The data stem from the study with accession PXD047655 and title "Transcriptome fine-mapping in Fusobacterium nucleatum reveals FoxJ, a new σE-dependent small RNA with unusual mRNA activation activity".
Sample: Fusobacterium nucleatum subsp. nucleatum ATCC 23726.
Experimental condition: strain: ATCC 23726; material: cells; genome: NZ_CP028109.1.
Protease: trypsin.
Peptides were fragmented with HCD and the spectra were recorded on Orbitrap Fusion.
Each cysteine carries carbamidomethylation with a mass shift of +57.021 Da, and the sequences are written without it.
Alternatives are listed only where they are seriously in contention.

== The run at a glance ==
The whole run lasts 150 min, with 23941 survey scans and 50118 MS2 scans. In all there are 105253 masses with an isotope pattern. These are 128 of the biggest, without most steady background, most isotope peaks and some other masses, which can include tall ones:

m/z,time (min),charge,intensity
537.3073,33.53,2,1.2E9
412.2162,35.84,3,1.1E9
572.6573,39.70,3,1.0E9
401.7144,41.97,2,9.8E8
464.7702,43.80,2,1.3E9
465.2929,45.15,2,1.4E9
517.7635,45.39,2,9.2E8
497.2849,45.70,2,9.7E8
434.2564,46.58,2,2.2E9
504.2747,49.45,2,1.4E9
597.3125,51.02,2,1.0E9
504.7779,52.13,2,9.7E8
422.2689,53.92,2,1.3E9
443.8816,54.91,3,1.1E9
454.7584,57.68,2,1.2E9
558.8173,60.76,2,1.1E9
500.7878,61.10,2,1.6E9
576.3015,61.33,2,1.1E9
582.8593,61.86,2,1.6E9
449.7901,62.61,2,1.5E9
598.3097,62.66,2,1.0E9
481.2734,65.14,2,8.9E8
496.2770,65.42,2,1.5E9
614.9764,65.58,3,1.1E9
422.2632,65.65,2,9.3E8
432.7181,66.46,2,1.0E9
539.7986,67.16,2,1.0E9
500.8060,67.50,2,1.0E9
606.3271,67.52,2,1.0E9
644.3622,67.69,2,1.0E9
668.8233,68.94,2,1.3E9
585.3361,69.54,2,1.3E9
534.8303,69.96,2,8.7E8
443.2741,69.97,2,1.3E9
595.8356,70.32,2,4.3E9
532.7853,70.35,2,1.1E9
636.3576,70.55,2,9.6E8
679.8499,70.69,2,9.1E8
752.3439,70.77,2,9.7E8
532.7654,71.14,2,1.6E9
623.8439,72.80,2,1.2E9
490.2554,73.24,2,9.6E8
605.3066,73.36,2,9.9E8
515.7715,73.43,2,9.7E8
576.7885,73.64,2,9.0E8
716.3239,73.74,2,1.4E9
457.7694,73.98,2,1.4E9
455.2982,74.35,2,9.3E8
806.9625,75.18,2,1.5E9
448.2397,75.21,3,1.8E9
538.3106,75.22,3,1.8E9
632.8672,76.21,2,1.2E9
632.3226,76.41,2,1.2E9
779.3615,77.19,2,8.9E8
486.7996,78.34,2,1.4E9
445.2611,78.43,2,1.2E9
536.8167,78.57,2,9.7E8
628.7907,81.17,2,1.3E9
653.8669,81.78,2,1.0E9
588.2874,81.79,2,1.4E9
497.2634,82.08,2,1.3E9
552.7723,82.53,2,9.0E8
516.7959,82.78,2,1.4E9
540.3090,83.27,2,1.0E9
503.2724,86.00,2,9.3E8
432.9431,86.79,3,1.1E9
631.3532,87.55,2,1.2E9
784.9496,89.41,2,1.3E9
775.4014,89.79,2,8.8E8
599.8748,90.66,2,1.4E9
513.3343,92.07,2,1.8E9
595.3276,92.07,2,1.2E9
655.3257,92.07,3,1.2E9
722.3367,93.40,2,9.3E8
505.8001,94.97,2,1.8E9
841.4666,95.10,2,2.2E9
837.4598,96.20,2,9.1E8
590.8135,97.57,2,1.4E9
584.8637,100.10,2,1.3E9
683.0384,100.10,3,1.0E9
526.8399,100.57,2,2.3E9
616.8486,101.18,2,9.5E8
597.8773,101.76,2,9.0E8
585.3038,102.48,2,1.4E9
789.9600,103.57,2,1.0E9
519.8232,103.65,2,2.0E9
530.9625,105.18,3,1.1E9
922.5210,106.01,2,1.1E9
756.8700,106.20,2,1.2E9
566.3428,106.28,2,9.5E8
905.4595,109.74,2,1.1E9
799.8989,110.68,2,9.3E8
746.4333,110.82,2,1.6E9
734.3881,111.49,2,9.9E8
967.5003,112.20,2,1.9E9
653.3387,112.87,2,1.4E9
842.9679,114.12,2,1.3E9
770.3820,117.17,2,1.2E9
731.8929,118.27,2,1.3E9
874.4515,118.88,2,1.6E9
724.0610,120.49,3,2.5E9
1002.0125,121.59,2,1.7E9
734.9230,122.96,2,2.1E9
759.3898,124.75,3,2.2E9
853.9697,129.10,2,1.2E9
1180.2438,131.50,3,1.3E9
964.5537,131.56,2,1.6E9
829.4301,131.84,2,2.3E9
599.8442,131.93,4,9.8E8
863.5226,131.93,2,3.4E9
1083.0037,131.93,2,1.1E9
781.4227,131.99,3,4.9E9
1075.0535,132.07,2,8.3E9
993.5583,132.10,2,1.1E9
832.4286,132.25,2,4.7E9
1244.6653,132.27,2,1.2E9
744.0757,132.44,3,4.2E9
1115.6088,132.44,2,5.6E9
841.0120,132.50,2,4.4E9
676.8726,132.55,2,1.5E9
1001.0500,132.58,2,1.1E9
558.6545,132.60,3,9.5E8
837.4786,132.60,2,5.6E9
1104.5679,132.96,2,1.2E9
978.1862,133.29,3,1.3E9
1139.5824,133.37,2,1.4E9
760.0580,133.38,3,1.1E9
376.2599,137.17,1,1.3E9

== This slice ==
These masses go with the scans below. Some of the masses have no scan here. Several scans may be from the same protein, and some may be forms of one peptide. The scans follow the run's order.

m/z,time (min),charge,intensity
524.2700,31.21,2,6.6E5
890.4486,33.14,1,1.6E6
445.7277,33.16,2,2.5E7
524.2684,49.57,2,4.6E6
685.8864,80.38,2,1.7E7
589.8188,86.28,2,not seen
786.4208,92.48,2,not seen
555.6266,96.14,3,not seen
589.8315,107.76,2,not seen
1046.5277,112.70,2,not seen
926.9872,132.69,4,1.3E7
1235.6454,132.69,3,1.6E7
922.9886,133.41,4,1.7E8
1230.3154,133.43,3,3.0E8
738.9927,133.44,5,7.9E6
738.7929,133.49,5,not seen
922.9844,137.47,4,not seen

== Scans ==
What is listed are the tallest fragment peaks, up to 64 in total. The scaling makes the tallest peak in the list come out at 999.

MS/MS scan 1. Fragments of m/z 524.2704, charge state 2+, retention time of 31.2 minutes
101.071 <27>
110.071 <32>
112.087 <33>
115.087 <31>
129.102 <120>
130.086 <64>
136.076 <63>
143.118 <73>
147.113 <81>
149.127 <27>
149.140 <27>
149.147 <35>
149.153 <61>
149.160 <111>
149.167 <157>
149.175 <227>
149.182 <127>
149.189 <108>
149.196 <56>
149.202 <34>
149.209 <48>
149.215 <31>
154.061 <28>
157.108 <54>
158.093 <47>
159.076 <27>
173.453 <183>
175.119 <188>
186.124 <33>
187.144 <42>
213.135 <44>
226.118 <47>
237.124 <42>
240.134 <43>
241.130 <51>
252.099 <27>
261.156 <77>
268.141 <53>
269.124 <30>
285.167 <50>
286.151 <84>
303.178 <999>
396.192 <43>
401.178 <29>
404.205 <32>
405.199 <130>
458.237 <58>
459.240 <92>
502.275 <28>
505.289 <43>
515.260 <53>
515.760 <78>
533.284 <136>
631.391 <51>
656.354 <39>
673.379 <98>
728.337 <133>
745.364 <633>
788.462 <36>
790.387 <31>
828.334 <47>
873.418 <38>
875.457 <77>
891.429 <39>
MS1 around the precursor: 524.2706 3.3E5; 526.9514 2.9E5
Fragment assignments:
y1 +R	175.119
y2 +Q	303.178
y4 +PN(deam)	515.260
y6 +FQ	790.387
y7 +T	891.429
b4	533.284
b6 +PN(deam)	745.364
b7 +Q	873.418
y1-H2O	157.108
y1-NH3	158.093
y2-H2O	285.167
y2-NH3	286.151
y3-NH3	401.178
b2-NH3	241.130
b6-NH3	728.337
a4	505.289
precursor-NH3++	515.760
int(QP)	226.118
immonium Q	101.071
immonium R-NH3	112.087
What it could be:
* RTFQPN(deam)QR: 99%
From: Large ribosomal subunit protein bL34 (rpmH, P68997)

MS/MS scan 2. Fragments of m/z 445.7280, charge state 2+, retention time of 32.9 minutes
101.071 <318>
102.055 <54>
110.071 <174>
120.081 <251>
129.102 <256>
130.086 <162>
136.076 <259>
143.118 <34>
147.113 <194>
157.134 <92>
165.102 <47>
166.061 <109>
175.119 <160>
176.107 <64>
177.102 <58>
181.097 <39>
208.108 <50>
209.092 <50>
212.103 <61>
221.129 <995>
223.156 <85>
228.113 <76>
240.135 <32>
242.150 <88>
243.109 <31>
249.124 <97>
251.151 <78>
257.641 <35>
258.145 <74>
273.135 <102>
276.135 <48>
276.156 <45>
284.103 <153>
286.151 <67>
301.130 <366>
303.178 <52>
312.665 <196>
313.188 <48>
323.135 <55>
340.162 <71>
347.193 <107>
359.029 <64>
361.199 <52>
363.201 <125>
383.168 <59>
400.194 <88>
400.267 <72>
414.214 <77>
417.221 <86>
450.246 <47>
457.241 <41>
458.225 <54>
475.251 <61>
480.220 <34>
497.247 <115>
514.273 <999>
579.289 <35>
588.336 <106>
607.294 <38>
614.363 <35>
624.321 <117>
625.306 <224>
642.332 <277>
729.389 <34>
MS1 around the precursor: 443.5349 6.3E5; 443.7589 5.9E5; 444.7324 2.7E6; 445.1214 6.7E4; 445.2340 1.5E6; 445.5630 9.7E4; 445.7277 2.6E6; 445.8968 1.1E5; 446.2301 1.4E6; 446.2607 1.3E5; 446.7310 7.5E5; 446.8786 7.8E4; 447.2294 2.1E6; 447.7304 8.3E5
Fragment assignments:
y1 +R	175.119
y2 +Q	303.178
y3 +N	417.221
y4 +P	514.273
y4++	257.641
y5 +Q	642.332
b2 +TF	249.124
y2-NH3	286.151
y3-NH3	400.194
y4-NH3	497.247
y5-NH3	625.306
a2	221.129
int(PN)	212.103
int(NQ)	243.109
int(FQ)	276.135
int(QPN)	340.162
immonium Q	101.071
immonium F	120.081
What it could be:
* TFQPNQR: 99%
From: Large ribosomal subunit protein bL34 (rpmH, P68997)
Probable second peptide in the scan: YHIQAEK [z=2] - y1 147.113, y2 276.156, b2 301.130, y3 347.193, b3 414.214, y4 475.251, y5 588.336

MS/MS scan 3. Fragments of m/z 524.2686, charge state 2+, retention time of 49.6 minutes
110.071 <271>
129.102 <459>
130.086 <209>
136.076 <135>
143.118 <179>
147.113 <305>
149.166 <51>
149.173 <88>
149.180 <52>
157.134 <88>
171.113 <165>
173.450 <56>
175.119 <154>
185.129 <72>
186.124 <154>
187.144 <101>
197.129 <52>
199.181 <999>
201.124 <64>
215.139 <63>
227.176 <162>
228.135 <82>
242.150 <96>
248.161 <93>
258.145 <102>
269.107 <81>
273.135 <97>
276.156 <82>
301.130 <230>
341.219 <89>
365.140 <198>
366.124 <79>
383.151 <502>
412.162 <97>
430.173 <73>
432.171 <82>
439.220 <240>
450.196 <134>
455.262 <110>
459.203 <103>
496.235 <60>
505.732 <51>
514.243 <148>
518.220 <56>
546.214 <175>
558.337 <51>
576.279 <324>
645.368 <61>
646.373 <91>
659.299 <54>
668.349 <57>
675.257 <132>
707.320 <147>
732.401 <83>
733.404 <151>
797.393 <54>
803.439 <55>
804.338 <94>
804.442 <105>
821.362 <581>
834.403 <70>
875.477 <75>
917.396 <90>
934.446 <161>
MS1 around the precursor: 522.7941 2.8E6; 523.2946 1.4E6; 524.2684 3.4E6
Fragment assignments:
y1 +K	147.113
y2 +E	276.156
y3 +Y	439.220
y4 +H	576.279
y5 +M	707.320
y6 +N	821.362
y7 +I	934.446
b2 +LI	227.176
b3 +N	341.219
y1-H2O	129.102
y1-NH3	130.086
y2-H2O	258.145
y6-NH3	804.338
a2	199.181
int(IN)	228.135
int(MH)	269.107
int(HY-CO)	273.135
int(HY)	301.130
int(NMH)	383.151
int(HYE-H2O)	412.162
int(HYE)	430.173
int(MHY)	432.171
int(INMH)	496.235
int(NMHY)	546.214
immonium H	110.071
immonium Y	136.076
What it could be:
* LINMHYEK: 99%
From: Uncharacterized protein (HMPREF0397_1492, D5RE57)

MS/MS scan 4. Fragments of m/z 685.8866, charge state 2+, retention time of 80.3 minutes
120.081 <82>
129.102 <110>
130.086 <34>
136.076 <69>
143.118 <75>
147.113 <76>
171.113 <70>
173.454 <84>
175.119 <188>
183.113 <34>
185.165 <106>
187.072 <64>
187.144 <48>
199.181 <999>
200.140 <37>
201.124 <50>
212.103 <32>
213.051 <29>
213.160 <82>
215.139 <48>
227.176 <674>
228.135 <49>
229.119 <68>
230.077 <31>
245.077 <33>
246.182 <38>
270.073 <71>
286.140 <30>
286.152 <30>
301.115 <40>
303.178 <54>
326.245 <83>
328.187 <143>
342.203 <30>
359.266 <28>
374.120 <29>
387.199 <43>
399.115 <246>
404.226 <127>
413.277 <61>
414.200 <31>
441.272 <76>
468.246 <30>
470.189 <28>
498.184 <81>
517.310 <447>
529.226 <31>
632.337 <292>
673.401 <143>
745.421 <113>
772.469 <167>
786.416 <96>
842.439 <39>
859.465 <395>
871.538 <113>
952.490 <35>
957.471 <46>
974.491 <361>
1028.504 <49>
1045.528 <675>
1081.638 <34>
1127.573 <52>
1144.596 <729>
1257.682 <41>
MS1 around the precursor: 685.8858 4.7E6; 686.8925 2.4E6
Fragment assignments:
y1 +R	175.119
y2 +Q	303.178
y3 +T	404.226
y4 +L	517.310
y5 +D	632.337
y6 +L	745.421
y7 +N	859.465
y8 +D	974.491
y9 +A	1045.528
y10 +V	1144.596
y11 +I	1257.682
b2 +II	227.176
b3 +V	326.245
y2-NH3	286.152
y3-NH3	387.199
y7-NH3	842.439
y8-NH3	957.471
y9-NH3	1028.504
y10-NH3	1127.573
a2	199.181
int(VA-CO)	143.118
int(VA)	171.113
int(IV-CO)	185.165
int(AD)	187.072
int(LT-CO)	187.144
int(NL-CO)	200.140
int(LD-CO)	201.124
int(IV)	213.160
int(LT)	215.139
int(NL)	228.135
int(LD)	229.119
int(DN)	230.077
int(VAD)	286.140
int(ADN)	301.115
int(LDL)	342.203
int(ADNL)	414.200
What it could be:
* IIVADNLDLTQR: 99%
From: Uncharacterized protein (HMPREF0397_1492, D5RE57)

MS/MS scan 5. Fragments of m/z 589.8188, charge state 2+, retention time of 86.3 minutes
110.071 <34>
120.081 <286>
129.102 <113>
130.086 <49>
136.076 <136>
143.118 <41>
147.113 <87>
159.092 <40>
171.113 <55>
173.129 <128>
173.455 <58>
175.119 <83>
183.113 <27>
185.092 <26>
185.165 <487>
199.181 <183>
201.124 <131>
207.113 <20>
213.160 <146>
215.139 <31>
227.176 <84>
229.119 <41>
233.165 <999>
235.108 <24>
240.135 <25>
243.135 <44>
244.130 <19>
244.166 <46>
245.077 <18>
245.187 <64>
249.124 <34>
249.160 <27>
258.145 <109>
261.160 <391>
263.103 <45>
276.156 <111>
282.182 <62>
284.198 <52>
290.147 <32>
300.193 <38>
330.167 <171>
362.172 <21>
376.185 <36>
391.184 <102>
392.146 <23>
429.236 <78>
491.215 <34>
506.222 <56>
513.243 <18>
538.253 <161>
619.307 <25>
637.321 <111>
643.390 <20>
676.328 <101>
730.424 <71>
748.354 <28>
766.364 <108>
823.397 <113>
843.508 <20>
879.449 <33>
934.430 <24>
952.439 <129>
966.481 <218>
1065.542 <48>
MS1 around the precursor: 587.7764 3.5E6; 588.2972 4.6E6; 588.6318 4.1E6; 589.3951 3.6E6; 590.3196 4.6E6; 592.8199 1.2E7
Fragment assignments:
y1 +K	147.113
y2 +E	276.156
y3 +D	391.184
y4 +F	538.253
y5 +V	637.321
y6 +E	766.364
y7 +I	879.449
y8 +S	966.481
y9 +V	1065.542
b2 +IV	213.160
b3 +S	300.193
y1-H2O	129.102
y1-NH3	130.086
y2-H2O	258.145
y5-H2O	619.307
y6-H2O	748.354
b3-H2O	282.182
a2	185.165
int(SIE)	330.167
int(VFD)	362.172
int(EVF)	376.185
int(FDE)	392.146
int(VSIE)	429.236
int(EVFD)	491.215
immonium F	120.081
What it could be:
* IVSIEVFDEK: 99%
From: a variant or close relative of UDP-N-acetylenolpyruvoylglucosamine reductase (murB, Q8RDQ3)

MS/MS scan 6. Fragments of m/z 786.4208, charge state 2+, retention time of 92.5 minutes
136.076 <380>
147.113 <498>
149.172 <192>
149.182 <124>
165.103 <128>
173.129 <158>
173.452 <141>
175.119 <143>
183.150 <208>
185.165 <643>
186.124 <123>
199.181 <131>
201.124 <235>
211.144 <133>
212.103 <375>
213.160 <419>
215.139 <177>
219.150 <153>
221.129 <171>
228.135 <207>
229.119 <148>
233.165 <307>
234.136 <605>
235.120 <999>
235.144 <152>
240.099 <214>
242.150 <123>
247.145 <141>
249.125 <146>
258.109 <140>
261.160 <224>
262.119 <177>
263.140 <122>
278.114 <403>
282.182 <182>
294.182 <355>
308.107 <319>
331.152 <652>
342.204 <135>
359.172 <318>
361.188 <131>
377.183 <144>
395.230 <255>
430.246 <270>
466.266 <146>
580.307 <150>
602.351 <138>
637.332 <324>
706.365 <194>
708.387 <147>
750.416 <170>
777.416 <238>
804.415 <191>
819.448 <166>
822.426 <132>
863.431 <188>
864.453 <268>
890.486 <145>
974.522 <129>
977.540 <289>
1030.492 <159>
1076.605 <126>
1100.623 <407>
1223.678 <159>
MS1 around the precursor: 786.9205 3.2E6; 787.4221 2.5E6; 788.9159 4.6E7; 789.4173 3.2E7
Fragment assignments:
y1 +K	147.113
y2 +F	294.182
y3 +T	395.230
y4 +A	466.266
y5 +N	580.307
y6 +G	637.332
y7 +L	750.416
y8 +N	864.453
y9 +L	977.540
y10 +V	1076.605
y11 +F	1223.678
b2 +HP	235.120
b6	708.387
b7 +N	822.426
b3-H2O	331.152
b7-H2O	804.415
b9-H2O	974.522
precursor-H2O++	777.416
int(PNF)	359.172
int(NFV)	361.188
What it could be:
* HPNFVLNLGNATFK: 99%
From: UDP-N-acetylenolpyruvoylglucosamine reductase (murB, Q8RDQ3)

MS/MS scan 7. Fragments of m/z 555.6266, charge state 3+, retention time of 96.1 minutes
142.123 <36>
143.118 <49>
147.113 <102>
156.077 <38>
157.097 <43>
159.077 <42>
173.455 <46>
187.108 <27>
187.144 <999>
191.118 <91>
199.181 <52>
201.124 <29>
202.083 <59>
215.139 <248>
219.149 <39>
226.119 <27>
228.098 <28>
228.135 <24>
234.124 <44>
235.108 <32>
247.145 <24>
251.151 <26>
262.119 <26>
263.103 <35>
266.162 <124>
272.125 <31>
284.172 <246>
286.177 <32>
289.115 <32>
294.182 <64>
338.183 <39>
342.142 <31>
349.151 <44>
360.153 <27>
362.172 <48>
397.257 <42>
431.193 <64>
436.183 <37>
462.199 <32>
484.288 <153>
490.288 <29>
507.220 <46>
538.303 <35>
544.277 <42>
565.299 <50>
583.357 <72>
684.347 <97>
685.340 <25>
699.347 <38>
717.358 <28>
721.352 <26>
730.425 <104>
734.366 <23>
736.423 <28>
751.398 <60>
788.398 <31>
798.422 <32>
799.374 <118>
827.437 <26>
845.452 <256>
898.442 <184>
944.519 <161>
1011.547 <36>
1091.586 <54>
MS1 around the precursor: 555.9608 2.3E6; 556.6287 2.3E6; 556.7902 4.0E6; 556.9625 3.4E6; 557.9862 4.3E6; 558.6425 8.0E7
Fragment assignments:
y1 +K	147.113
y2 +H	284.172
y3 +I	397.257
y4 +S	484.288
y5 +V	583.357
y6 +F	730.425
y7 +D	845.452
y8 +V	944.519
y9 +F	1091.586
b2 +TL	215.139
b3 +A	286.177
b7	721.352
y2-H2O	266.162
y7-H2O	827.437
y13-NH3++	717.358
a2	187.144
int(AS)	159.077
int(VS)	187.108
int(SI)	201.124
int(SN)	202.083
int(FV-CO)	219.149
int(NF-CO)	234.124
int(DF-CO)	235.108
int(FV)	247.145
int(IH)	251.151
int(NF)	262.119
int(DF)	263.103
int(SSN)	289.115
int(SIH)	338.183
int(SNF)	349.151
int(ASSN)	360.153
int(FVD)	362.172
int(SSNF)	436.183
What it could be:
* TLASSNFVDFVSIHK: 99%
From: Uncharacterized protein (HMPREF0397_1492, D5RE57)

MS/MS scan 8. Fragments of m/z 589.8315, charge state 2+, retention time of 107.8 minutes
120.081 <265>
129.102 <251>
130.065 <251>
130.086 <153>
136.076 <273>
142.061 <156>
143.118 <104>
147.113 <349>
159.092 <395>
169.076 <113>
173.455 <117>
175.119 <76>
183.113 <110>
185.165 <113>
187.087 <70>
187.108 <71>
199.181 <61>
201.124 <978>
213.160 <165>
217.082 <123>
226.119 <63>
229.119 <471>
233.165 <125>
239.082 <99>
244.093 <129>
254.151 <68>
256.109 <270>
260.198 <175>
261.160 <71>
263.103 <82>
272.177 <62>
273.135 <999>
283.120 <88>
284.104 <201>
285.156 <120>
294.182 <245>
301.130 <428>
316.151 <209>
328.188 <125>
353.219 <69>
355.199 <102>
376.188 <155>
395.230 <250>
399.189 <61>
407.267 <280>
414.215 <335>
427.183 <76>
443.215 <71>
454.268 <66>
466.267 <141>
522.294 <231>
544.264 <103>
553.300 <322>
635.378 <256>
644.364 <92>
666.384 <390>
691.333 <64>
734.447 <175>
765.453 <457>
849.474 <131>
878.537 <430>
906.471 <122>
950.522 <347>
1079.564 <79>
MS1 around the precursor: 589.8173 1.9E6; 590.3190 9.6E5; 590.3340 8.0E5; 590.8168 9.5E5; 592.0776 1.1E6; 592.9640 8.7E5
Fragment assignments:
y1 +K	147.113
y2 +F	294.182
y3 +T	395.230
y4 +A	466.267
y5 +S	553.300
y6 +L	666.384
y7 +V	765.453
y8 +L	878.537
b2 +NW	301.130
b3 +L	414.215
y1-H2O	129.102
y1-NH3	130.086
b2-H2O	283.120
b2-NH3	284.104
a2	273.135
int(LS-H2O)	183.113
int(LV-CO)	185.165
int(LS)	201.124
int(LV)	213.160
immonium F	120.081
immonium W	159.092
What it could be:
* NWLVLSATFK: 99%
From: UDP-N-acetylenolpyruvoylglucosamine reductase (murB, Q8RDQ3)
Probable second peptide in the scan: VETDVLDFLK [z=2] - b2 229.119, y2 260.198, y3 407.267, y4 522.294, b5 544.264, y5 635.378, y6 734.447, y7 849.474, y8 950.522, y9 1079.564

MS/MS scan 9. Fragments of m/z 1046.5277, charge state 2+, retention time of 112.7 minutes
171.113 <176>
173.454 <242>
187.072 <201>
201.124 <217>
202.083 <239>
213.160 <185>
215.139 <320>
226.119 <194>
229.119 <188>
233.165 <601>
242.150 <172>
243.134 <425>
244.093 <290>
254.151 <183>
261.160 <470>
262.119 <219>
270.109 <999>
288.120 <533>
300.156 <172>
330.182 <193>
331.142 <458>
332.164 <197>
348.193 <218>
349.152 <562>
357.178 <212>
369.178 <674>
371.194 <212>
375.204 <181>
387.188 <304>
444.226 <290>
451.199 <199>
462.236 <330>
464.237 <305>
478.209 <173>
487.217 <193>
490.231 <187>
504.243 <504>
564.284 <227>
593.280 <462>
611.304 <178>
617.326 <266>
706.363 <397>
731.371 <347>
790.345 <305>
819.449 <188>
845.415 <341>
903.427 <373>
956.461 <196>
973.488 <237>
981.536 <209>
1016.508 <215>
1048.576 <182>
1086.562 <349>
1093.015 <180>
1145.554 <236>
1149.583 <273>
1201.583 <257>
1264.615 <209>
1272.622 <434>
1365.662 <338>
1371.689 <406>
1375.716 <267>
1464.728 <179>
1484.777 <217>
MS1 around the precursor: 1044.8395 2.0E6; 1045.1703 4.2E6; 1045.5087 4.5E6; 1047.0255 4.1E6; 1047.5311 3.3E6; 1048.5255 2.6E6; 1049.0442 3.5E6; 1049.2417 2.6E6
Fragment assignments: -
What it could be: no confident match
Some peaks fit a peptide that may have been co-isolated: DATVLEVTDGCLLIETSEK [z=2] - b2 187.072, b3 288.120, b4 387.188, y4 464.237, y5 593.280, y6 706.363, y7 819.449, y10 1149.583, y11 1264.615, y12 1365.662, y13 1464.728

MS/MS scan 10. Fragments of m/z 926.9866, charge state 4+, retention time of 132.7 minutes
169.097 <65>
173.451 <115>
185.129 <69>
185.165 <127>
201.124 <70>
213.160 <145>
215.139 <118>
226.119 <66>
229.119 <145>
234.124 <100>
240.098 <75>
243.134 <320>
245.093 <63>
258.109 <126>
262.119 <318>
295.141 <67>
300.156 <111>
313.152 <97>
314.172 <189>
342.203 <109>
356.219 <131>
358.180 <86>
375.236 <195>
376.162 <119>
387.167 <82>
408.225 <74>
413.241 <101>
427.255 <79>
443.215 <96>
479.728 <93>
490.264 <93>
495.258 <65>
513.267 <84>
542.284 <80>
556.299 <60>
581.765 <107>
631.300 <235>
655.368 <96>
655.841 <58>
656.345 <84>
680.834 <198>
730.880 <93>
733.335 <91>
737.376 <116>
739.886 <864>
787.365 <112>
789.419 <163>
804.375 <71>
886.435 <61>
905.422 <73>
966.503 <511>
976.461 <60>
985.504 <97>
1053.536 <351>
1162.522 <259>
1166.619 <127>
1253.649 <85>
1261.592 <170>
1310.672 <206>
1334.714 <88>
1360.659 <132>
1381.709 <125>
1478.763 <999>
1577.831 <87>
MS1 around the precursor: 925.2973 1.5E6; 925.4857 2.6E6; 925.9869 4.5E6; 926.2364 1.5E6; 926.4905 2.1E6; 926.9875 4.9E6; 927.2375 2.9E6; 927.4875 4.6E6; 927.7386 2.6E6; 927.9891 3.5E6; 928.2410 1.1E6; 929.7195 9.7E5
Fragment assignments:
y3 +ISR	375.236
y4 +D	490.264
y8	966.503
y9 +S	1053.536
y10 +L	1166.619
y11 +S	1253.649
y12 +G	1310.672
y12++	655.841
y13 +A	1381.709
y14 +P	1478.763
y14++	739.886
y15 +V	1577.831
y15++	789.419
b2 +NF	262.119
b3 +N	376.162
b6 +PLM(ox)	733.335
b7 +A	804.375
b8 +T	905.422
b9 +A	976.461
b11 +AD	1162.522
b12 +V	1261.592
b13 +V	1360.659
y14-H2O++	730.880
b2-NH3	245.093
a2	234.124
int(PA)	169.097
int(AL)	185.129
int(VI-CO)	185.165
int(SL)	201.124
int(VI)	213.160
int(LE-CO)	215.139
int(PAG)	226.119
int(VE)	229.119
int(LE)	243.134
int(AAD)	258.109
int(VEA)	300.156
int(PAGS)	313.152
int(DVV)	314.172
int(IVE)	342.203
int(LEI)	356.219
int(PLM(ox))	358.180
int(IVEA)	413.241
int(DVVI)	427.255
int(EALE)	443.215
int(PAGSLS)	513.267
y12++ iso1	656.345
What it could be:
* NFNPLM(ox)ATAADVVIVEALEIVPAGSLSPEHLDISR: 99%
From: 3-oxoacid CoA-transferase, A subunit (ctfA, D5RCS0)

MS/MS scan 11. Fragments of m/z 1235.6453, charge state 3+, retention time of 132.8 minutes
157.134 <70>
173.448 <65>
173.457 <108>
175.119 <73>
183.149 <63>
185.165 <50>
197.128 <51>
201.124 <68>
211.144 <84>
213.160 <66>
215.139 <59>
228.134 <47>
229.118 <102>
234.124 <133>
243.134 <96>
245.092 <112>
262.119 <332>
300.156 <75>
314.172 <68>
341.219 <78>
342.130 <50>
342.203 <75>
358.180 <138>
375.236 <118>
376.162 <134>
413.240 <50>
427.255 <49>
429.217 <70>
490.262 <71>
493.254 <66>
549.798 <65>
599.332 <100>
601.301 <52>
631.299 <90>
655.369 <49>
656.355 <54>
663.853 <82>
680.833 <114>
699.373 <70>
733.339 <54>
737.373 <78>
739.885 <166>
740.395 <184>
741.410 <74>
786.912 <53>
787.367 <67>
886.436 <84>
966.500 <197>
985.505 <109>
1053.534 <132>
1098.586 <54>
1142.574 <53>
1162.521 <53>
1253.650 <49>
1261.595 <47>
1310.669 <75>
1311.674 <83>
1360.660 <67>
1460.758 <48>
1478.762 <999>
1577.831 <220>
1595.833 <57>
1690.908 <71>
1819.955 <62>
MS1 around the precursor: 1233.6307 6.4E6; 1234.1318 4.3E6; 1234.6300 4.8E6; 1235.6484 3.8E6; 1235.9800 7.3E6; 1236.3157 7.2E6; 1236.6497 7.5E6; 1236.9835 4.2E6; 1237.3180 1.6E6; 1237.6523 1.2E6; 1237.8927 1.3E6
Same neutral mass as scan 10, in a different charge state and at about the same time. The peaks in common include scan 10's y4, y8, y9, y11, y12, y14, y14++ and y15.
Fragment assignments:
y1 +R	175.119
y3 +IS	375.236
y4 +D	490.262
y8	966.500
y9 +S	1053.534
y11 +SL	1253.650
y12 +G	1310.669
y14 +PA	1478.762
y14++	739.885
y15 +V	1577.831
y16 +I	1690.908
y17 +E	1819.955
b2 +NF	262.119
b3 +N	376.162
b6 +PLM(ox)	733.339
b11	1162.521
b12 +V	1261.595
b13 +V	1360.660
y14-H2O	1460.758
b2-NH3	245.092
a2	234.124
int(PL-CO)	183.149
int(VI-CO)	185.165
int(VP)	197.128
int(SL)	201.124
int(PL)	211.144
int(VI)	213.160
int(LE-CO)	215.139
int(VE)	229.118
int(LE)	243.134
int(VEA)	300.156
int(DVV)	314.172
int(IVE)	342.203
int(PLM(ox))	358.180
int(IVEA)	413.240
int(DVVI)	427.255
int(PLM(ox)A)	429.217
int(PLM(ox)ATA)	601.301
y12 iso1	1311.674
What it could be:
* NFNPLM(ox)ATAADVVIVEALEIVPAGSLSPEHLDISR: 99%
From: 3-oxoacid CoA-transferase, A subunit (ctfA, D5RCS0)

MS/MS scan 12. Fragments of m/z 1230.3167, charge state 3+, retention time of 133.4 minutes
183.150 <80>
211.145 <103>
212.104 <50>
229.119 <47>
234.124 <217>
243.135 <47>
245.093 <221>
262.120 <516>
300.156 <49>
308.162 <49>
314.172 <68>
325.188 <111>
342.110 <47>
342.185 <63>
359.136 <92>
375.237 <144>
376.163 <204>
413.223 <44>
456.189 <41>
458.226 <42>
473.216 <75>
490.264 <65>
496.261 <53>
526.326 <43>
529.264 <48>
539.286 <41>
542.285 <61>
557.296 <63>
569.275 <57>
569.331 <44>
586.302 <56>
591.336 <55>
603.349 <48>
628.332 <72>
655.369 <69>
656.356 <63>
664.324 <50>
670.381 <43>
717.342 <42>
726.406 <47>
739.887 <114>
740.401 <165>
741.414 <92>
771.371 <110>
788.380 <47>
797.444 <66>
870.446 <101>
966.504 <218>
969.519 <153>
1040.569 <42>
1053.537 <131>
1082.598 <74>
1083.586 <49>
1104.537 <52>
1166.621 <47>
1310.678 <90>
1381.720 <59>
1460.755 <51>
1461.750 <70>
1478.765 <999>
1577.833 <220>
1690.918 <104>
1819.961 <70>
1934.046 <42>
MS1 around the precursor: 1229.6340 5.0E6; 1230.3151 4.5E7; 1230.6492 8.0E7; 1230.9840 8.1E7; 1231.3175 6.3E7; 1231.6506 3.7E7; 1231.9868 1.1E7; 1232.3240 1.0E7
Against scan 11, the neutral mass is about 15.99 Da lighter. Shared peaks include that scan's y8, y9, y12, y14, y14++, y15, y16 and y17. Moved by the same mass: that scan's b6 to 717.342.
Fragment assignments:
y3 +ISR	375.237
y4 +D	490.264
y5 +L	603.349
y6 +H	740.401
y8 +PE	966.504
y9 +S	1053.537
y10 +L	1166.621
y12 +GS	1310.678
y13 +A	1381.720
y14 +P	1478.765
y14++	739.887
y15 +V	1577.833
y16 +I	1690.918
y17 +E	1819.961
b2 +NF	262.120
b3 +N	376.163
b4 +P	473.216
b5 +L	586.302
b6 +M	717.342
b7 +A	788.380
y14-H2O	1460.755
y14-NH3	1461.750
b2-NH3	245.093
b3-NH3	359.136
b4-NH3	456.189
b5-NH3	569.275
a2	234.124
int(PL-CO)	183.150
int(PL)	211.145
int(NP)	212.104
int(VE)	229.119
int(LE)	243.135
int(VEA)	300.156
int(DVV)	314.172
int(NPL)	325.188
int(PLM)	342.185
int(PLMA)	413.223
What it could be:
* NFNPLMATAADVVIVEALEIVPAGSLSPEHLDISR: 98%
From: 3-oxoacid CoA-transferase, A subunit (ctfA, D5RCS0)

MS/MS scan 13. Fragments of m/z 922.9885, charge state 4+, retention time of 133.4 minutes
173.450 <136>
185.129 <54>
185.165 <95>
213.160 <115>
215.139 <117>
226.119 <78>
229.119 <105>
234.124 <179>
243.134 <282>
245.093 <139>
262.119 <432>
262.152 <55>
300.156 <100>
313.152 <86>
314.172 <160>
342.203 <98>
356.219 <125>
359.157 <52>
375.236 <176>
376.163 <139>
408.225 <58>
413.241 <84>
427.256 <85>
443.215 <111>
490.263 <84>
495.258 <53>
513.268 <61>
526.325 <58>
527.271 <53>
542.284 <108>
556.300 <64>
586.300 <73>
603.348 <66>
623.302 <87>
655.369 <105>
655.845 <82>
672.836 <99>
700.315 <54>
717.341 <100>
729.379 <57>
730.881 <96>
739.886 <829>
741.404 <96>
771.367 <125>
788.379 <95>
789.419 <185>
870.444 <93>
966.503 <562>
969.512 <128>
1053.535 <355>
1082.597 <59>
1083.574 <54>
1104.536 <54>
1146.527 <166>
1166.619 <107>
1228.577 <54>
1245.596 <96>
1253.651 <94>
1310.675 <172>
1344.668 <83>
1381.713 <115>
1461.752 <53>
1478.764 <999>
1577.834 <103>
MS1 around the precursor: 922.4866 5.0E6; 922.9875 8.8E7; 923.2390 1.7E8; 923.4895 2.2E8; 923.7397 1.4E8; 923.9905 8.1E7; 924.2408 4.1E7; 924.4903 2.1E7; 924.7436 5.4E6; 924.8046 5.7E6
The same neutral mass as scan 12, at another charge and at about the same time. Recurring here: that scan's y8, y9, y10, y12, y13, y14, y14++ and y15.
Fragment assignments:
y2 +SR	262.152
y3 +I	375.236
y4 +D	490.263
y5 +L	603.348
y8 +PEH	966.503
y9 +S	1053.535
y9++	527.271
y10 +L	1166.619
y11 +S	1253.651
y12 +G	1310.675
y12++	655.845
y13 +A	1381.713
y14 +P	1478.764
y14++	739.886
y15 +V	1577.834
y15++	789.419
b2 +NF	262.119
b3 +N	376.163
b5 +PL	586.300
b6 +M	717.341
b7 +A	788.379
b11	1146.527
b12 +V	1245.596
b13 +V	1344.668
y14-H2O++	730.881
b2-NH3	245.093
b6-NH3	700.315
b12-NH3	1228.577
a2	234.124
int(AL)	185.129
int(VI-CO)	185.165
int(VI)	213.160
int(LE-CO)	215.139
int(PAG)	226.119
int(VE)	229.119
int(LE)	243.134
int(VEA)	300.156
int(PAGS)	313.152
int(DVV)	314.172
int(IVE)	342.203
int(LEI)	356.219
int(TAAD)	359.157
int(IVEA)	413.241
int(DVVI)	427.256
int(EALE)	443.215
int(PAGSLS)	513.268
What it could be:
* NFNPLMATAADVVIVEALEIVPAGSLSPEHLDISR: 99%
From: 3-oxoacid CoA-transferase, A subunit (ctfA, D5RCS0)

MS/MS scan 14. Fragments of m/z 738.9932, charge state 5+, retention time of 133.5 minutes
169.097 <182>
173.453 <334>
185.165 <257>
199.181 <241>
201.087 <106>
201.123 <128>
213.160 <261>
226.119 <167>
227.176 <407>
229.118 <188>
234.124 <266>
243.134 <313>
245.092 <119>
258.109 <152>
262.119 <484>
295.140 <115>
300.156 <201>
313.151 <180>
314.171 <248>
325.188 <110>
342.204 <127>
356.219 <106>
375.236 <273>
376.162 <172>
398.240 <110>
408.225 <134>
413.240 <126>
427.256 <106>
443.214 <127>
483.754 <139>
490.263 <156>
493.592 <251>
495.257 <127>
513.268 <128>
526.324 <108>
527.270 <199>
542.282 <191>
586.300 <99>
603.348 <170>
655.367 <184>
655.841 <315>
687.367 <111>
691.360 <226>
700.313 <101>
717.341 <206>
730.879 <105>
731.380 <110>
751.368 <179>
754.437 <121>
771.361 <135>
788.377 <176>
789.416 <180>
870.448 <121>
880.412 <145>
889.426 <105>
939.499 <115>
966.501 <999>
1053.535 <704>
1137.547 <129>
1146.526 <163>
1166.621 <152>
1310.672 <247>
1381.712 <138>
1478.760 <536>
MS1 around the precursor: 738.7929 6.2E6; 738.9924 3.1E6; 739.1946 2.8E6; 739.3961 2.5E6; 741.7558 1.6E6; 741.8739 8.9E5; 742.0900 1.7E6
Fragment assignments:
y3 +ISR	375.236
y4 +D	490.263
y5 +L	603.348
y8 +PEH	966.501
y8++	483.754
y9 +S	1053.535
y9++	527.270
y10 +L	1166.621
y12 +GS	1310.672
y12++	655.841
y13 +A	1381.712
y13++	691.360
y14 +P	1478.760
y14+++	493.592
y15++ +V	789.416
b2 +NF	262.119
b3 +N	376.162
b5 +PL	586.300
b6 +M	717.341
b7 +A	788.377
b8 +T	889.426
b11 +AAD	1146.526
y14-H2O++	730.879
b2-NH3	245.092
b6-NH3	700.313
a2	234.124
int(PA)	169.097
int(LV-CO)	185.165
int(EA)	201.087
int(SL)	201.123
int(LV)	213.160
int(PAG)	226.119
int(DL)	229.118
int(LE)	243.134
int(AAD)	258.109
int(ADL)	300.156
int(PAGS)	313.151
int(EAL)	314.171
int(NPL)	325.188
int(IVE)	342.204
int(IVEA)	413.240
int(EALE)	443.214
int(PAGSLS)	513.268
y14-H2O++ iso1	731.380
What it could be:
* NFNPLMATAADLVIVEALEVVPAGSLSPEHLDISR isolated at M+2: 50%
* NFNPLMATAADVVIVEALEIVPAGSLSPEHLDISR isolated at M+2: 40%
Another sequence also explains some of the peaks.

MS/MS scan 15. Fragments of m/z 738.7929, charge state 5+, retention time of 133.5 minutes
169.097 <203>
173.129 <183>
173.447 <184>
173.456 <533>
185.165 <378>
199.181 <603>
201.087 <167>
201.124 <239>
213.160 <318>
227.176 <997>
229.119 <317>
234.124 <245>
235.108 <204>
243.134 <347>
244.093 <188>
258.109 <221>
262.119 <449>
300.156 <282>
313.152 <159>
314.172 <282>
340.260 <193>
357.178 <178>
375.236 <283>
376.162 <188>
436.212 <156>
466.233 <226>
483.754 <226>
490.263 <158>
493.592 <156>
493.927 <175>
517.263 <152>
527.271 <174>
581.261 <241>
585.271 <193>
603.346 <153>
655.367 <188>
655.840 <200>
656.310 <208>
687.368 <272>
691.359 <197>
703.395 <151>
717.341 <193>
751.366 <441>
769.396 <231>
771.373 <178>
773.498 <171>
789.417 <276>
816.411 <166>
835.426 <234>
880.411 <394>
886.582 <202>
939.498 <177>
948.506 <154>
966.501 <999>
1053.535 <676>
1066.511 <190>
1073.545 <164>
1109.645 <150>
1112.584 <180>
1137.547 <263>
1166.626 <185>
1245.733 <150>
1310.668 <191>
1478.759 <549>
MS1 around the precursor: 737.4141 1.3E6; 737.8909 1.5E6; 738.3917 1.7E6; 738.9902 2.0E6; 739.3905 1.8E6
Fragment assignments:
y3 +ISR	375.236
y4 +D	490.263
y5 +L	603.346
y8 +PEH	966.501
y8++	483.754
y9 +S	1053.535
y9++	527.271
y10 +L	1166.626
y12 +GS	1310.668
y12++	655.840
y13++ +A	691.359
y14 +P	1478.759
y14+++	493.592
y15++ +V	789.417
b2 +NF	262.119
b3 +N	376.162
b6 +PLM	717.341
a2	234.124
int(AAD)	258.109
int(ADL)	300.156
int(PAGS)	313.152
int(EAL)	314.172
y14+++ iso1	493.927
What it could be:
* NFNPLMATAADLVIVEALEVVPAGSLSPEHLDISR isolated at M+1: 45%
* NFNPLMATAADVVIVEALEIVPAGSLSPEHLDISR isolated at M+1: 45%
Another sequence also explains some of the peaks.

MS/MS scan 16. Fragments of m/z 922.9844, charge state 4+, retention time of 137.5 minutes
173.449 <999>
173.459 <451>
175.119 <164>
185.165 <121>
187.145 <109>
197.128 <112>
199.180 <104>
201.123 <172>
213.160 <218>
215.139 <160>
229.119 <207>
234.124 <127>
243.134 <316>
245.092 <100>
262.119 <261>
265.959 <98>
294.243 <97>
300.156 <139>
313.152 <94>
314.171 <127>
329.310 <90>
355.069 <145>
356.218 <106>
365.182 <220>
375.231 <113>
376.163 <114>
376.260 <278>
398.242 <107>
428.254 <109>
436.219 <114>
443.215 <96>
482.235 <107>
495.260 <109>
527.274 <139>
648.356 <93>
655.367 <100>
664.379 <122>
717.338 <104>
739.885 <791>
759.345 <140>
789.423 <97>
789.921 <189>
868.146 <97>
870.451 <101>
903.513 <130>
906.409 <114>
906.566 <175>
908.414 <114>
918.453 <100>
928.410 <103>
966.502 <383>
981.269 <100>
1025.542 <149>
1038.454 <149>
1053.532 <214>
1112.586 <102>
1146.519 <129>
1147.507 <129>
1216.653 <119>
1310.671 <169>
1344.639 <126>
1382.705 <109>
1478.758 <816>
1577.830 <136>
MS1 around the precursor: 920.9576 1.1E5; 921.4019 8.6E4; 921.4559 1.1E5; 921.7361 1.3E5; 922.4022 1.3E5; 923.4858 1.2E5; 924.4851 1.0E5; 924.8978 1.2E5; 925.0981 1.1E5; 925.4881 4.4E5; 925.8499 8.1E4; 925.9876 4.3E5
Fragment assignments:
y1 +R	175.119
y3 +IS	375.231
y8	966.502
y9 +S	1053.532
y9++	527.274
y12 +GSL	1310.671
y14 +PA	1478.758
y14++	739.885
y15 +V	1577.830
y15++	789.423
b2 +NF	262.119
b3 +N	376.163
b6 +PLM	717.338
b11	1146.519
b2-NH3	245.092
a2	234.124
int(ADL)	300.156
int(PAGS)	313.152
int(EAL)	314.171
int(EALE)	443.215
What it could be:
* NFNPLMATAADLVIVEALEVVPAGSLSPEHLDISR: 85%

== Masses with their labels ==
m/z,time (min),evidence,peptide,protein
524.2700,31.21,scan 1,RTFQPN(deam)QR,rpmH
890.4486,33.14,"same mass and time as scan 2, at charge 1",TFQPNQR,rpmH
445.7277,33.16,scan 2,TFQPNQR,rpmH
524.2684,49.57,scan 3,LINMHYEK,Uncharacterized protein (D5RE57)
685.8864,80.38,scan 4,IIVADNLDLTQR,Uncharacterized protein (D5RE57)
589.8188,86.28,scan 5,IVSIEVFDEK,a variant or close relative of murB
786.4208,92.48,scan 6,HPNFVLNLGNATFK,murB
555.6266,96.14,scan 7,TLASSNFVDFVSIHK,Uncharacterized protein (D5RE57)
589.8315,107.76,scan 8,NWLVLSATFK,murB
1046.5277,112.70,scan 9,unknown,-
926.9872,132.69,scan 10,NFNPLM(ox)ATAADVVIVEALEIVPAGSLSPEHLDISR,ctfA
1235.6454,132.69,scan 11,NFNPLM(ox)ATAADVVIVEALEIVPAGSLSPEHLDISR,ctfA
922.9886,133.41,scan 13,NFNPLMATAADVVIVEALEIVPAGSLSPEHLDISR,ctfA
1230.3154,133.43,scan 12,NFNPLMATAADVVIVEALEIVPAGSLSPEHLDISR,ctfA
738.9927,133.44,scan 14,NFNPLMATAADLVIVEALEVVPAGSLSPEHLDISR isolated at M+2 (only a guess),-
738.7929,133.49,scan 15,NFNPLMATAADLVIVEALEVVPAGSLSPEHLDISR isolated at M+1 (only a guess),-
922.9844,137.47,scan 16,NFNPLMATAADLVIVEALEVVPAGSLSPEHLDISR,-

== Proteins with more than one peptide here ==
- Scans 1 and 2: 2 peptides of Large ribosomal subunit protein bL34 (rpmH, P68997). These scans cover residues 3-10 of its 44 residues.
- Scans 3, 4 and 7: 3 peptides of Uncharacterized protein (HMPREF0397_1492, D5RE57). These scans cover residues 47-61 and 93-112 of its 161 residues.
- Scans 5, 6 and 8: 3 peptides of UDP-N-acetylenolpyruvoylglucosamine reductase (murB, Q8RDQ3) or of its close relatives.